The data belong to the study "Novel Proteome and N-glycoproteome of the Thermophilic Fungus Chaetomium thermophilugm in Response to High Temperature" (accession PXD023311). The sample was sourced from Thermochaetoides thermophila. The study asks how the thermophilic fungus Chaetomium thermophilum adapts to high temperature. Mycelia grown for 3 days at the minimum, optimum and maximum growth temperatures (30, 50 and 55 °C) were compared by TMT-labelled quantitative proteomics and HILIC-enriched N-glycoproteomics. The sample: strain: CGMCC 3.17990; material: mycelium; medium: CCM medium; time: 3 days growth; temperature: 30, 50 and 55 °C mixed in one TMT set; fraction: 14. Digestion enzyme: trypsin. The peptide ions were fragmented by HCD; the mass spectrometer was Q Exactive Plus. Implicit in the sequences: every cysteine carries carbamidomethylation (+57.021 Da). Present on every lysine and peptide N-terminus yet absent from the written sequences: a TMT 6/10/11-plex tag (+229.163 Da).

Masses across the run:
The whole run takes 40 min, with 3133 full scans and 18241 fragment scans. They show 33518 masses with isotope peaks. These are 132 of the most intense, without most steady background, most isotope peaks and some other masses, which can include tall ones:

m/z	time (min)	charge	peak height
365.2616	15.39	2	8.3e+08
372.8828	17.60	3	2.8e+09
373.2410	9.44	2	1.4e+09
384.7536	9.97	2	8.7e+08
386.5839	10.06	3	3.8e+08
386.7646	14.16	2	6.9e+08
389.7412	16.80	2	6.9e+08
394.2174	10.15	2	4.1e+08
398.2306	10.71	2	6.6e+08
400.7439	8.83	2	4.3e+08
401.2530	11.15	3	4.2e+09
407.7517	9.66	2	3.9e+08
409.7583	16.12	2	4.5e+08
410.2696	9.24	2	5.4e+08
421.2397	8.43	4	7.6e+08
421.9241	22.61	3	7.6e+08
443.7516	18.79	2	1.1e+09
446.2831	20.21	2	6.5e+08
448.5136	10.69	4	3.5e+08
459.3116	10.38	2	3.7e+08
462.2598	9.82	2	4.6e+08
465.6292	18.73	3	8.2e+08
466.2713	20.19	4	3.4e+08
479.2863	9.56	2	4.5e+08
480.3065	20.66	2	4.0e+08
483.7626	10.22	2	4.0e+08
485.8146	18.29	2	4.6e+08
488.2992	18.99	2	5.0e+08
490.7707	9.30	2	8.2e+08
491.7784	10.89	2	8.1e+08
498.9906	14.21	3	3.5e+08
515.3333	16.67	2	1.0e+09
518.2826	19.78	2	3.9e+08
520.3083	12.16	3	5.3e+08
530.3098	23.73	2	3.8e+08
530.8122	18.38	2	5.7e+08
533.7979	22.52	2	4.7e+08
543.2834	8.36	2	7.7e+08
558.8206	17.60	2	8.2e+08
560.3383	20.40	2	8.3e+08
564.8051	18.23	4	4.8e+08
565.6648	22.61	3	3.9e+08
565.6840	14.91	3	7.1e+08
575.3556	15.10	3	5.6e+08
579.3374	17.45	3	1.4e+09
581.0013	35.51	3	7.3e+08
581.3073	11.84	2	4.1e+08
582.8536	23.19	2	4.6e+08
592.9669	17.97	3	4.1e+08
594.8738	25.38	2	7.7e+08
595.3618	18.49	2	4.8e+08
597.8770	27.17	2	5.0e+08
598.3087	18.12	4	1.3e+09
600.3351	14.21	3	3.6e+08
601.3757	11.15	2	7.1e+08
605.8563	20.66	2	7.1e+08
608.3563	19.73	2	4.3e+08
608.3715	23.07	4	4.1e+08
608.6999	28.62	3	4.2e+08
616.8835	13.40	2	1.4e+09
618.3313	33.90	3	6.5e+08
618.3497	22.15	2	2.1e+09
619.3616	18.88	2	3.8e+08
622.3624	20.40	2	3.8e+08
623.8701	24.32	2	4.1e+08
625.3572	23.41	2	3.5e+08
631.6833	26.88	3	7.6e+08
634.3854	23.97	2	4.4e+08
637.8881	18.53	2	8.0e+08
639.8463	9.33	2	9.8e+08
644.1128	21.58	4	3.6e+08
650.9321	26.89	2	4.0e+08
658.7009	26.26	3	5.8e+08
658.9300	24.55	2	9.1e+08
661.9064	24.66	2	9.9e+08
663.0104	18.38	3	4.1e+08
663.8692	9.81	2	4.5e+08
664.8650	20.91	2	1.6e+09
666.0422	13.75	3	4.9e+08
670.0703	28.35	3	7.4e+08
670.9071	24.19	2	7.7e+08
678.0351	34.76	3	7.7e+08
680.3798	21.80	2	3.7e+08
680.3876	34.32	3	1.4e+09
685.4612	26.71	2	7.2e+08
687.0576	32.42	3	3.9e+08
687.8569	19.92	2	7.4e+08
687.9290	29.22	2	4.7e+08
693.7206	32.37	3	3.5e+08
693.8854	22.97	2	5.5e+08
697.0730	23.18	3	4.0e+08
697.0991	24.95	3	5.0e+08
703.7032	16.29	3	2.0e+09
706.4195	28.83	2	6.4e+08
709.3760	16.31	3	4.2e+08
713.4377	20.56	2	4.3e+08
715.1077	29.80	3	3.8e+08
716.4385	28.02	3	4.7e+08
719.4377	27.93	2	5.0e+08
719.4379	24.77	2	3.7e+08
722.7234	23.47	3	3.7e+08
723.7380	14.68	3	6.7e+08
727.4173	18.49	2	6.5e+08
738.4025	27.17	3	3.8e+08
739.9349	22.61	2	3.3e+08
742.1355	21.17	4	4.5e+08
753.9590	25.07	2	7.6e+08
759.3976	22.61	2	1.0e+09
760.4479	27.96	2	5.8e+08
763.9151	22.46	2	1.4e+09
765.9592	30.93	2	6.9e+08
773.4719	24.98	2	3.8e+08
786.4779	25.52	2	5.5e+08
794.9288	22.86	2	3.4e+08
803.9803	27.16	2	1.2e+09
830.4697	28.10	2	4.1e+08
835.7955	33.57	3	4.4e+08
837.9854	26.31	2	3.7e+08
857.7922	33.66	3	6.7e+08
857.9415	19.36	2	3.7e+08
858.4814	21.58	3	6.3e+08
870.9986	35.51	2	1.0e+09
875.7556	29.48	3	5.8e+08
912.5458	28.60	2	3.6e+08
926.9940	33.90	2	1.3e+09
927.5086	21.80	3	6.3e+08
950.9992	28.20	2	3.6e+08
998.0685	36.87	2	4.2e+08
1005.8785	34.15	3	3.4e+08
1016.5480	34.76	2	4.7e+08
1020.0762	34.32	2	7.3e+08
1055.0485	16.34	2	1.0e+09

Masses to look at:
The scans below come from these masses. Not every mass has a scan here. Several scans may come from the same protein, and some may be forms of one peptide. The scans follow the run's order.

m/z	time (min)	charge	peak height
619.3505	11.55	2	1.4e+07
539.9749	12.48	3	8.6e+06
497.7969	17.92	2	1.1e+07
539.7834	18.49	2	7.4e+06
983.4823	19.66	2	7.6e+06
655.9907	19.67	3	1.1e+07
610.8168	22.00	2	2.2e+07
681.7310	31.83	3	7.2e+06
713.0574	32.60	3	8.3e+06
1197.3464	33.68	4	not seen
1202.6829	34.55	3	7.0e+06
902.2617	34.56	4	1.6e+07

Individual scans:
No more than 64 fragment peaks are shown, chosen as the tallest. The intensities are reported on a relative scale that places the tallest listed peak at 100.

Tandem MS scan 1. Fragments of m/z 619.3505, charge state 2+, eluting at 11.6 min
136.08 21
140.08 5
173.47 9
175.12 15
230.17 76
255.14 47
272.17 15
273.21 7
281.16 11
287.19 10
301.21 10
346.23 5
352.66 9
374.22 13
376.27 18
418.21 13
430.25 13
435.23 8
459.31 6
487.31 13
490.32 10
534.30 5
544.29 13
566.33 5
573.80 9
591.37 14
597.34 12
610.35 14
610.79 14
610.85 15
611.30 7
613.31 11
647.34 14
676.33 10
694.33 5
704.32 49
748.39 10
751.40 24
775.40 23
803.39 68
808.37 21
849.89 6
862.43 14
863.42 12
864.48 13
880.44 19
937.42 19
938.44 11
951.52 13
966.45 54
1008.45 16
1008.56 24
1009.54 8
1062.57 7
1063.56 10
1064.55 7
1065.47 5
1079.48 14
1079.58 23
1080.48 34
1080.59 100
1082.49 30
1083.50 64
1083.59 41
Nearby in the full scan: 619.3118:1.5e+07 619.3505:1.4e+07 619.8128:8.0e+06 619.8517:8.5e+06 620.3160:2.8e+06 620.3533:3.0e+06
Assignments:
tag ion: 230.17
b1: 287.19
a2: 346.23
b2: 374.22
y1: 376.27
a3: 459.31
b3: 487.31
y2: 490.32
y3: 591.37
precursor-H2O^2: 610.35
precursor-H2O^2 iso1: 610.85
b4: 647.34
b5: 748.39
y4: 751.40
b6: 862.43
y5: 864.48
y6: 951.52
Peptide candidates:
- GSLCTNK - near certain, 99%
Protein: Phenol 2-monooxygenase-like protein (CTHT_0053520, G0SDZ2, Chaetomium thermophilum)
Further peaks fit a co-eluting peptide: AENCVYPR, charge 2, m/z 619.31; its peaks: y1 175.12, y2 272.17, b2 430.25, y3 435.23, y4 534.30, b3 544.29, y5 694.33, b4 704.32, b5 803.39, y6 808.37, y7 937.42, b6 966.45

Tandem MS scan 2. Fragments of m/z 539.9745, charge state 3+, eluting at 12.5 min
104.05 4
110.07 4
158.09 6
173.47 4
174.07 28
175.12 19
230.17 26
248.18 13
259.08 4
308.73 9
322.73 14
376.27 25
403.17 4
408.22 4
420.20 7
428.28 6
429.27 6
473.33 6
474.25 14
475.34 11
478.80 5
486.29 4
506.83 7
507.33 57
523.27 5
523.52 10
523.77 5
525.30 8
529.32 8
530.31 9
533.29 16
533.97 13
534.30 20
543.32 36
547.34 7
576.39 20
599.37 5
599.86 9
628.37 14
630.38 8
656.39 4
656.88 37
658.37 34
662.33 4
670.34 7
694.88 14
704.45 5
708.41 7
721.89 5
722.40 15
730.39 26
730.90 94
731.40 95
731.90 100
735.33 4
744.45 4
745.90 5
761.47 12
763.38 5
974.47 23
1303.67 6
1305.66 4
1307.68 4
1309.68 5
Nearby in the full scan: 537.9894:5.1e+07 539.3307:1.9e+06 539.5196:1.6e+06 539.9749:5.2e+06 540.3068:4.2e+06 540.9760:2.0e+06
Assignments:
imm. M: 104.05
y1-NH3: 158.09
y1: 175.12
tag ion: 230.17
b2^2: 322.73
y4-NH3: 403.17
y4: 420.20
b4^2: 428.28
b5^2: 478.80
y5: 533.29
precursor-H2O^3: 533.97
precursor-NH3^3: 534.30
b6^2: 543.32
b7^2: 599.86
b8^2: 628.37
b9^2: 656.88
y6: 662.33
y7: 763.38
y9: 974.47
Peptide candidates:
- GKPNTELGGMR - near certain, 99%
Protein: mRNA 3'-end-processing protein RNA14 (CTHT_0016880, G0S2D8, Chaetomium thermophilum)

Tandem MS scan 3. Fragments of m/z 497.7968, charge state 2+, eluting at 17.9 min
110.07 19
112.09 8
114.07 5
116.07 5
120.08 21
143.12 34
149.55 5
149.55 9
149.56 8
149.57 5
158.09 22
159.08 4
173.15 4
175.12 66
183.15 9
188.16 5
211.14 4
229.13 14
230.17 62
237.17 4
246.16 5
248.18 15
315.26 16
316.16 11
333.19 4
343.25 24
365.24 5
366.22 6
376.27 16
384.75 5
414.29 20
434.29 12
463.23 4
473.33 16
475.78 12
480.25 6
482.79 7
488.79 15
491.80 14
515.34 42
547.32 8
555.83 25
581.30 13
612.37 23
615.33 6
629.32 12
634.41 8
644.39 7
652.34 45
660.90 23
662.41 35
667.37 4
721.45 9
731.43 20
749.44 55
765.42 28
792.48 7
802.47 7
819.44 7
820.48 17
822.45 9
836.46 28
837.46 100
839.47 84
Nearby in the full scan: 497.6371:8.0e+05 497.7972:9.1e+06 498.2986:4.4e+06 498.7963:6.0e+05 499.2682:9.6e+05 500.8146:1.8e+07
Assignments:
imm. R-NH3: 112.09
imm. F: 120.08
y1-NH3: 158.09
internal-SA: 159.08
y1: 175.12
y2-NH3: 229.13
tag ion: 230.17
y2: 246.16
a1: 315.26
y3-NH3: 316.16
y3: 333.19
b1: 343.25
b2: 414.29
y4-NH3: 463.23
y4: 480.25
precursor-H2O^2: 488.79
b3: 515.34
y5: 581.30
a4: 634.41
b4-H2O: 644.39
y6: 652.34
b4: 662.41
a5: 721.45
b5-H2O: 731.43
b5: 749.44
a6: 792.48
b6-H2O: 802.47
b6: 820.48
Peptide candidates:
- LATFSAR - near certain, 99%
Protein: mRNA 3'-end-processing protein RNA14 (CTHT_0016880, G0S2D8, Chaetomium thermophilum)

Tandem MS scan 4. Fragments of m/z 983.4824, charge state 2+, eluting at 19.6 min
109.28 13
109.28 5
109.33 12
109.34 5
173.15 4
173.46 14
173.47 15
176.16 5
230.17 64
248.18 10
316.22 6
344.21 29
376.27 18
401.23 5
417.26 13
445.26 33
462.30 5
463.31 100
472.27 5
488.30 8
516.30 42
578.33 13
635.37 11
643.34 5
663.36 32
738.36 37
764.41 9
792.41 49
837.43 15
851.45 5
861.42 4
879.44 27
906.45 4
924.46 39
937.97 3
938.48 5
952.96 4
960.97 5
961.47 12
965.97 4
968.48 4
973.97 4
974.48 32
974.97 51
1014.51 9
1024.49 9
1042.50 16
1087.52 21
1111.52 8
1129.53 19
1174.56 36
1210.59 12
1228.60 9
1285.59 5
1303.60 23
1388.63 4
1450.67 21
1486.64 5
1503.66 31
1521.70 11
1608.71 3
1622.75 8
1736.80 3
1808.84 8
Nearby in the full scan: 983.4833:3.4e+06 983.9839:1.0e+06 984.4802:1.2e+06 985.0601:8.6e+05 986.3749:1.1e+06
Assignments:
tag ion: 230.17
a1: 316.22
b1: 344.21
y1: 376.27
a2: 417.26
b2: 445.26
y2: 463.31
a3: 488.30
b3: 516.30
y3: 578.33
a4: 635.37
b4: 663.36
y4: 738.36
a5: 764.41
b5: 792.41
y5: 837.43
a6: 851.45
b6-H2O: 861.42
b6: 879.44
y6-H2O: 906.45
y6: 924.46
precursor-H2O^2: 974.48
precursor-NH3^2: 974.97
b7-H2O: 1024.49
b7: 1042.50
y7: 1087.52
b8-H2O: 1111.52
b8: 1129.53
y8: 1174.56
b9-H2O: 1210.59
b9: 1228.60
y9-H2O: 1285.59
y9: 1303.60
b10: 1388.63
y10: 1450.67
b11-NH3: 1486.64
b11: 1503.66
y11: 1521.70
y12: 1622.75
Peptide candidates:
- NTAFESYSVCDSK - near certain, 99%
Protein: Phenol 2-monooxygenase-like protein (CTHT_0053520, G0SDZ2, Chaetomium thermophilum)

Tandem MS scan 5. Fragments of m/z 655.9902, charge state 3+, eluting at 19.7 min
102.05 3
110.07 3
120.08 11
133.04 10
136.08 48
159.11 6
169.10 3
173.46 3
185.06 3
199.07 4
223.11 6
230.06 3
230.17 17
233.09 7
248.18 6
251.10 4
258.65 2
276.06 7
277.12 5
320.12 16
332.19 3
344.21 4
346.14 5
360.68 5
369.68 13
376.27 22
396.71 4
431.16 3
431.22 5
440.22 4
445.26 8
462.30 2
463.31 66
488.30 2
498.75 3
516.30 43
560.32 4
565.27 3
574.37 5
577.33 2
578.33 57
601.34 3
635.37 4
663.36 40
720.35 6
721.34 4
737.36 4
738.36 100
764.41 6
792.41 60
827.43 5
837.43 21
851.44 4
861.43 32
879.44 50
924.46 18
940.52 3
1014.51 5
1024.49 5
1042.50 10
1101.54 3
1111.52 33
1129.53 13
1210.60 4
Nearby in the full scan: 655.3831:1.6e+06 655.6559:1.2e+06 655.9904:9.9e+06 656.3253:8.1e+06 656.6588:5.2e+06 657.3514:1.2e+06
Same neutral mass as scan 4, at another charge and at about the same time. Shared peaks include scan 4's b7, b8, y1, y2, y3, y4, y5 and y6.
Assignments:
imm. E: 102.05
imm. F: 120.08
imm. C(cam): 133.04
imm. Y: 136.08
internal-SY-CO: 223.11
tag ion: 230.17
internal-SY-H2O: 233.09
internal-SY: 251.10
internal-CD: 276.06
internal-FE: 277.12
b1: 344.21
y4-H2O^2: 360.68
y4^2: 369.68
y1: 376.27
b2: 445.26
y2: 463.31
a3: 488.30
b3: 516.30
y3-H2O: 560.32
y3: 578.33
a4: 635.37
b4: 663.36
y4-H2O: 720.35
y4-NH3: 721.34
y4: 738.36
a5: 764.41
b5: 792.41
y5: 837.43
a6: 851.44
b6-H2O: 861.43
b6: 879.44
y6: 924.46
a7: 1014.51
b7-H2O: 1024.49
b7: 1042.50
a8: 1101.54
b8-H2O: 1111.52
b8: 1129.53
b9-H2O: 1210.60
Peptide candidates:
- NTAFESYSVCDSK - near certain, 99%
Protein: Phenol 2-monooxygenase-like protein (CTHT_0053520, G0SDZ2, Chaetomium thermophilum)

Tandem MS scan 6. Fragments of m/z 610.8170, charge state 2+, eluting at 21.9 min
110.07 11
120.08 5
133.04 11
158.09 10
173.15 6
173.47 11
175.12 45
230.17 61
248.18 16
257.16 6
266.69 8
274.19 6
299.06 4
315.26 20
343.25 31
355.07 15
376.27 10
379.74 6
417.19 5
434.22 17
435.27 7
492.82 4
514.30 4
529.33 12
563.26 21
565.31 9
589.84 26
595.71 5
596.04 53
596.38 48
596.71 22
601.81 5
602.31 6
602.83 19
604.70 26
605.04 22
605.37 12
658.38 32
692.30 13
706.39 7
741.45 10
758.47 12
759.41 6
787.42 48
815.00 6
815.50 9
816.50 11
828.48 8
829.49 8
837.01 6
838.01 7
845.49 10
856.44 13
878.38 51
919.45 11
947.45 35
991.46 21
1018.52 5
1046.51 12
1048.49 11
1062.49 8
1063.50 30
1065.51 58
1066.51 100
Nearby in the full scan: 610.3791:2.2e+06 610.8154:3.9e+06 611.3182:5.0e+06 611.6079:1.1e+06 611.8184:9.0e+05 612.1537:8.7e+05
Assignments:
imm. C(cam): 133.04
y1-NH3: 158.09
y1: 175.12
tag ion: 230.17
y2-NH3: 257.16
y2: 274.19
a1: 315.26
b1: 343.25
y3-NH3: 417.19
y3: 434.22
precursor-H2O^2: 601.81
precursor-NH3^2: 602.31
b6: 787.42
y8: 878.38
a7: 919.45
b7: 947.45
b8: 1046.51
Peptide candidates:
- LNSGEGCVR - likely, 75%
- LNSGGECVR - long shot, 15%
These differ by one swap of neighbours.
Protein: Putative splicing factor (CTHT_0056140, G0SC69, Chaetomium thermophilum), if the peptide is right

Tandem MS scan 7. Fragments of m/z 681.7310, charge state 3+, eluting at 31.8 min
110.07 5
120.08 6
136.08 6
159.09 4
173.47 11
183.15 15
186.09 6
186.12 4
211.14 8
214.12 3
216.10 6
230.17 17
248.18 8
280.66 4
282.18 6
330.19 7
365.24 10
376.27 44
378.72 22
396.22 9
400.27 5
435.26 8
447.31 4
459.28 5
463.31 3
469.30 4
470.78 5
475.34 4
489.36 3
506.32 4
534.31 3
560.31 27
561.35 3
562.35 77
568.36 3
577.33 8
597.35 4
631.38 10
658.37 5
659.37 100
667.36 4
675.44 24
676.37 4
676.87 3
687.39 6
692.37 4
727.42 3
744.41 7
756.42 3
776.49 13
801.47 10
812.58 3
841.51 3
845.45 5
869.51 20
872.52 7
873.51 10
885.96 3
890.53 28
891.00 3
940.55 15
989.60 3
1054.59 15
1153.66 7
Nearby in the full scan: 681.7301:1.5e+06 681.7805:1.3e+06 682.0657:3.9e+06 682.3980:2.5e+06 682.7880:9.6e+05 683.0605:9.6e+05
Assignments:
imm. W: 159.09
internal-PI-CO: 183.15
internal-AN: 186.09
internal-NV-CO: 186.12
internal-PI: 211.14
internal-NV: 214.12
internal-NT: 216.10
tag ion: 230.17
internal-PIA: 282.18
y1: 376.27
internal-PIAN: 396.22
b2: 400.27
b3: 560.31
y2: 562.35
a4: 631.38
b4: 659.37
y3: 675.44
b5: 756.42
y4: 776.49
a6: 841.51
b6: 869.51
y5-H2O: 872.52
y5-NH3: 873.51
y5: 890.53
b7: 940.55
y6: 989.60
b8: 1054.59
b9: 1153.66
Peptide candidates:
- AVCVPIANVNTLWK - near certain, 99%
Protein: mRNA 3'-end-processing protein RNA14 (CTHT_0016880, G0S2D8, Chaetomium thermophilum)

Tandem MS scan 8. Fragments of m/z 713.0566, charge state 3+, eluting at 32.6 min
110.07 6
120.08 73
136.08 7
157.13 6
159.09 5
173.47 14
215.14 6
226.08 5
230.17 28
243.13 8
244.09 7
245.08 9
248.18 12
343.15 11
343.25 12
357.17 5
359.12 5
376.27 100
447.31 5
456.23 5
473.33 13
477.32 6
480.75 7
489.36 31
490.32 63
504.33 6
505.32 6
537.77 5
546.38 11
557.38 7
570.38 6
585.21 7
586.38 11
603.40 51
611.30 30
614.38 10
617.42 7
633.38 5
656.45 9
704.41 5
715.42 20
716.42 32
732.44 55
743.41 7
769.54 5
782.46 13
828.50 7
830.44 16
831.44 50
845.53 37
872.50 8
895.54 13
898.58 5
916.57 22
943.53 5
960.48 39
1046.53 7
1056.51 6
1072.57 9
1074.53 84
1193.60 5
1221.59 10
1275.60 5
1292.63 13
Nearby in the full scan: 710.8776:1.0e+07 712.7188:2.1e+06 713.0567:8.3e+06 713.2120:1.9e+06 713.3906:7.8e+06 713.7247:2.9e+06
Assignments:
imm. F: 120.08
internal-LE-CO: 215.14
internal-EN-H2O: 226.08
tag ion: 230.17
internal-LE: 243.13
internal-EN: 244.09
internal-ED: 245.08
b1: 343.25
internal-LEN: 357.17
internal-DEN: 359.12
y1: 376.27
y2: 489.36
b2: 490.32
internal-PEDEN: 585.21
y3-NH3: 586.38
y3: 603.40
y4-NH3: 715.42
b4: 716.42
y4: 732.44
y5-NH3: 828.50
b5: 831.44
y5: 845.53
y6: 916.57
b6: 960.48
a7: 1046.53
b7-H2O: 1056.51
b7: 1074.53
a8: 1193.60
b8: 1221.59
b9-NH3: 1275.60
b9: 1292.63
Peptide candidates:
- LFPEDENFALENIK - near certain, 99%
Protein: mRNA 3'-end-processing protein RNA14 (CTHT_0016880, G0S2D8, Chaetomium thermophilum)

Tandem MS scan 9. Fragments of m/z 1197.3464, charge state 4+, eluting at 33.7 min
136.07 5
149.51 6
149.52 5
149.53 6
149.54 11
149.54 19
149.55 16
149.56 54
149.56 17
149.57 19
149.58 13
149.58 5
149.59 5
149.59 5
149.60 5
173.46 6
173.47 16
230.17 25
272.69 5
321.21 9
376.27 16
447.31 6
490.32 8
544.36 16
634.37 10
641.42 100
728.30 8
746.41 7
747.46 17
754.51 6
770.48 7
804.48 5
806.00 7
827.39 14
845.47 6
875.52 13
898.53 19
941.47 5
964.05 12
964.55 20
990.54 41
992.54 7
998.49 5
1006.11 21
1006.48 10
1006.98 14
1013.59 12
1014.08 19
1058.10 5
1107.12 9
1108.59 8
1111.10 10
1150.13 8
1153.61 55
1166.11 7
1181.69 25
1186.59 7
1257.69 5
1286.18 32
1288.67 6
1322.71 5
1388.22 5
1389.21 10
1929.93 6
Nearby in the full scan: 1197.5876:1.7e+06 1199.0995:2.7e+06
Assignments:
imm. Y: 136.07
tag ion: 230.17
y3^2: 272.69
y4^2: 321.21
y1: 376.27
y2: 447.31
b2: 490.32
y3: 544.36
b4: 634.37
y4: 641.42
internal-PENCLN: 728.30
b5: 747.46
y5: 754.51
b6: 804.48
b7: 875.52
y13^2: 898.53
y14^2: 964.05
y14^2 iso1: 964.55
b8: 990.54
y15^2: 1013.59
y17^2: 1150.13
b9: 1153.61
y9: 1181.69
y19^2: 1257.69
Peptide candidates:
- FISGIGADYPENCLNMMESQSWVMGEAKPGCLLPPAK as its M+1 isotope - likely, 70%
- FISGIGADYPENCLN[Deamidated]MMESQSWVMGEAKPGCLLPPAK - long shot, 20%
- FISGIGADYPENCLNMMESQ[Deamidated]SWVMGEAKPGCLLPPAK - long shot, 5%
A deamidated peptide is hard to tell from a heavier isotope of the unmodified one.
Protein: Phenol 2-monooxygenase-like protein (CTHT_0053520, G0SDZ2, Chaetomium thermophilum)

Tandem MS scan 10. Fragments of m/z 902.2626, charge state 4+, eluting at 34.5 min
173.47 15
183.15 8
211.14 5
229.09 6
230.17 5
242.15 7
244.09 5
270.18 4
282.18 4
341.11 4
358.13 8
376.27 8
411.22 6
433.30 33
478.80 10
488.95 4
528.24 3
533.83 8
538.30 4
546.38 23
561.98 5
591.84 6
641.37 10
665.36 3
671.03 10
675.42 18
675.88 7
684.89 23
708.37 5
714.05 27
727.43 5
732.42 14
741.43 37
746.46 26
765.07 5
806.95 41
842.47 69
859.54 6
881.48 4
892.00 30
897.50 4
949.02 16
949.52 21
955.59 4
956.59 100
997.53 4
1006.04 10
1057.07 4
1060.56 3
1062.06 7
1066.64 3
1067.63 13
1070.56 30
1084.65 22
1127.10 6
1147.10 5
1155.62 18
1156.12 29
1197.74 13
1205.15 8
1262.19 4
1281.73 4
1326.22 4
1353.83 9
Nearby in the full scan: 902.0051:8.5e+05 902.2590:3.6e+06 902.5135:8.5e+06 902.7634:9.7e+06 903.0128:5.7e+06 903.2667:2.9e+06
Assignments:
internal-PI-CO: 183.15
internal-PI: 211.14
internal-NN: 229.09
tag ion: 230.17
internal-IQ: 242.15
internal-NE: 244.09
internal-IGV: 270.18
internal-PIA: 282.18
internal-NNE: 358.13
y1: 376.27
internal-PIAE: 411.22
y2: 433.30
y7^2: 478.80
y8-H2O^2: 533.83
y3: 546.38
b9^2: 591.84
b10^2: 641.37
y4: 675.42
b11-H2O^2: 675.88
b11^2: 684.89
b12-H2O^2: 732.42
b12^2: 741.43
y5: 746.46
b13^2: 806.95
b14^2: 842.47
y6: 859.54
b15^2: 892.00
b6: 897.50
b16^2: 949.02
b16^2 iso1: 949.52
y7: 956.59
b17-NH3^2: 997.53
b17^2: 1006.04
b18-NH3^2: 1062.06
y8-H2O: 1066.64
y8-NH3: 1067.63
b18^2: 1070.56
y8: 1084.65
b19^2: 1127.10
b20-NH3^2: 1147.10
b20^2: 1155.62
b20^2 iso1: 1156.12
y9: 1197.74
b21^2: 1205.15
b10: 1281.73
y11: 1353.83
Peptide candidates:
- DAIRPDTALVSIMAVNNEIGVIQPIAEIGK - near certain, 99%
Protein: cysteine desulfurase (CTHT_0051230, G0SDB9, Chaetomium thermophilum)

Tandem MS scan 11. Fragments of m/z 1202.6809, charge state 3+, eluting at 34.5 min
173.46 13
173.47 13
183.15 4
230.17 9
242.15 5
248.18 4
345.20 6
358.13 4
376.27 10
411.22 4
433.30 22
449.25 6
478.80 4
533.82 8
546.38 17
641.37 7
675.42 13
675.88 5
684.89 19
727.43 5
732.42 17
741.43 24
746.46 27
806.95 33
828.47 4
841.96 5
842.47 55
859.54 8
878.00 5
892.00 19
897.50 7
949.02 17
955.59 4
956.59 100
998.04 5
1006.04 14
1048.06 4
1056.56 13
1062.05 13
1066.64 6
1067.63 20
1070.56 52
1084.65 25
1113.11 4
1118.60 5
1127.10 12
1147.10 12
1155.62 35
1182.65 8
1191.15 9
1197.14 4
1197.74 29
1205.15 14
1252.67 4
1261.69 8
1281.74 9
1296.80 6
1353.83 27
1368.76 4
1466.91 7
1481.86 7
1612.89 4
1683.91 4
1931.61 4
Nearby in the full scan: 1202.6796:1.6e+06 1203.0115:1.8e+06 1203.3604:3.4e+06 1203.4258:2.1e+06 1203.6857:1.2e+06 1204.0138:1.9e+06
The same neutral mass as scan 10, in a different charge state and at about the same time. The peaks in common include scan 10's y4, y5, y6, y7, y7^2, y8, y9 and y11.
Assignments:
tag ion: 230.17
internal-IQ: 242.15
b1: 345.20
internal-NNE: 358.13
y1: 376.27
internal-PIAE: 411.22
y2: 433.30
b6^2: 449.25
y7^2: 478.80
y8-H2O^2: 533.82
y3: 546.38
b10^2: 641.37
y4: 675.42
b11-H2O^2: 675.88
b11^2: 684.89
b12-H2O^2: 732.42
b12^2: 741.43
y5: 746.46
b13^2: 806.95
b14^2: 842.47
y6: 859.54
b15^2: 892.00
b6: 897.50
b16^2: 949.02
y7: 956.59
b17^2: 1006.04
b18-NH3^2: 1062.05
y8-H2O: 1066.64
y8-NH3: 1067.63
b18^2: 1070.56
y8: 1084.65
b19-NH3^2: 1118.60
b19^2: 1127.10
b20-NH3^2: 1147.10
b20^2: 1155.62
b9: 1182.65
y9: 1197.74
b21^2: 1205.15
b22^2: 1261.69
b10: 1281.74
y10: 1296.80
y11: 1353.83
b11: 1368.76
y12: 1466.91
b12: 1481.86
b13: 1612.89
b14: 1683.91
Peptide candidates:
- DAIRPDTALVSIMAVNNEIGVIQPIAEIGK - near certain, 99%
Protein: cysteine desulfurase (CTHT_0051230, G0SDB9, Chaetomium thermophilum)

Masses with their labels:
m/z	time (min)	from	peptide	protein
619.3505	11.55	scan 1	GSLCTNK	Phenol 2-monooxygenase-like protein (G0SDZ2)
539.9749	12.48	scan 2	GKPNTELGGMR	mRNA 3'-end-processing protein RNA14 (G0S2D8)
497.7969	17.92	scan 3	LATFSAR	mRNA 3'-end-processing protein RNA14 (G0S2D8)
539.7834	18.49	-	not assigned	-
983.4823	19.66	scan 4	NTAFESYSVCDSK	Phenol 2-monooxygenase-like protein (G0SDZ2)
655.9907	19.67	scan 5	NTAFESYSVCDSK	Phenol 2-monooxygenase-like protein (G0SDZ2)
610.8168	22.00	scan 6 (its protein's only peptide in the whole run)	LNSGEGCVR (uncertain)	Putative splicing factor (G0SC69), if the peptide is right (rests on one peptide)
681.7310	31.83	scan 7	AVCVPIANVNTLWK	mRNA 3'-end-processing protein RNA14 (G0S2D8)
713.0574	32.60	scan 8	LFPEDENFALENIK	mRNA 3'-end-processing protein RNA14 (G0S2D8)
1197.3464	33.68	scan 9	FISGIGADYPENCLNMMESQSWVMGEAKPGCLLPPAK as its M+1 isotope (uncertain)	Phenol 2-monooxygenase-like protein (G0SDZ2)
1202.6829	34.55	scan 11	DAIRPDTALVSIMAVNNEIGVIQPIAEIGK	cysteine desulfurase (G0SDB9)
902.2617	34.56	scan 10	DAIRPDTALVSIMAVNNEIGVIQPIAEIGK	cysteine desulfurase (G0SDB9)

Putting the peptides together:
- Scans 1, 4, 5 and 9: 3 peptides of Phenol 2-monooxygenase-like protein (CTHT_0053520, G0SDZ2, Chaetomium thermophilum). These scans cover residues 198-210, 451-487 and 617-623 of its 683 residues.
- Scans 2, 3, 7 and 8: 4 peptides of mRNA 3'-end-processing protein RNA14 (CTHT_0016880, G0S2D8, Chaetomium thermophilum). These scans cover residues 325-338, 628-638, 681-694 and 763-769 of its 1112 residues.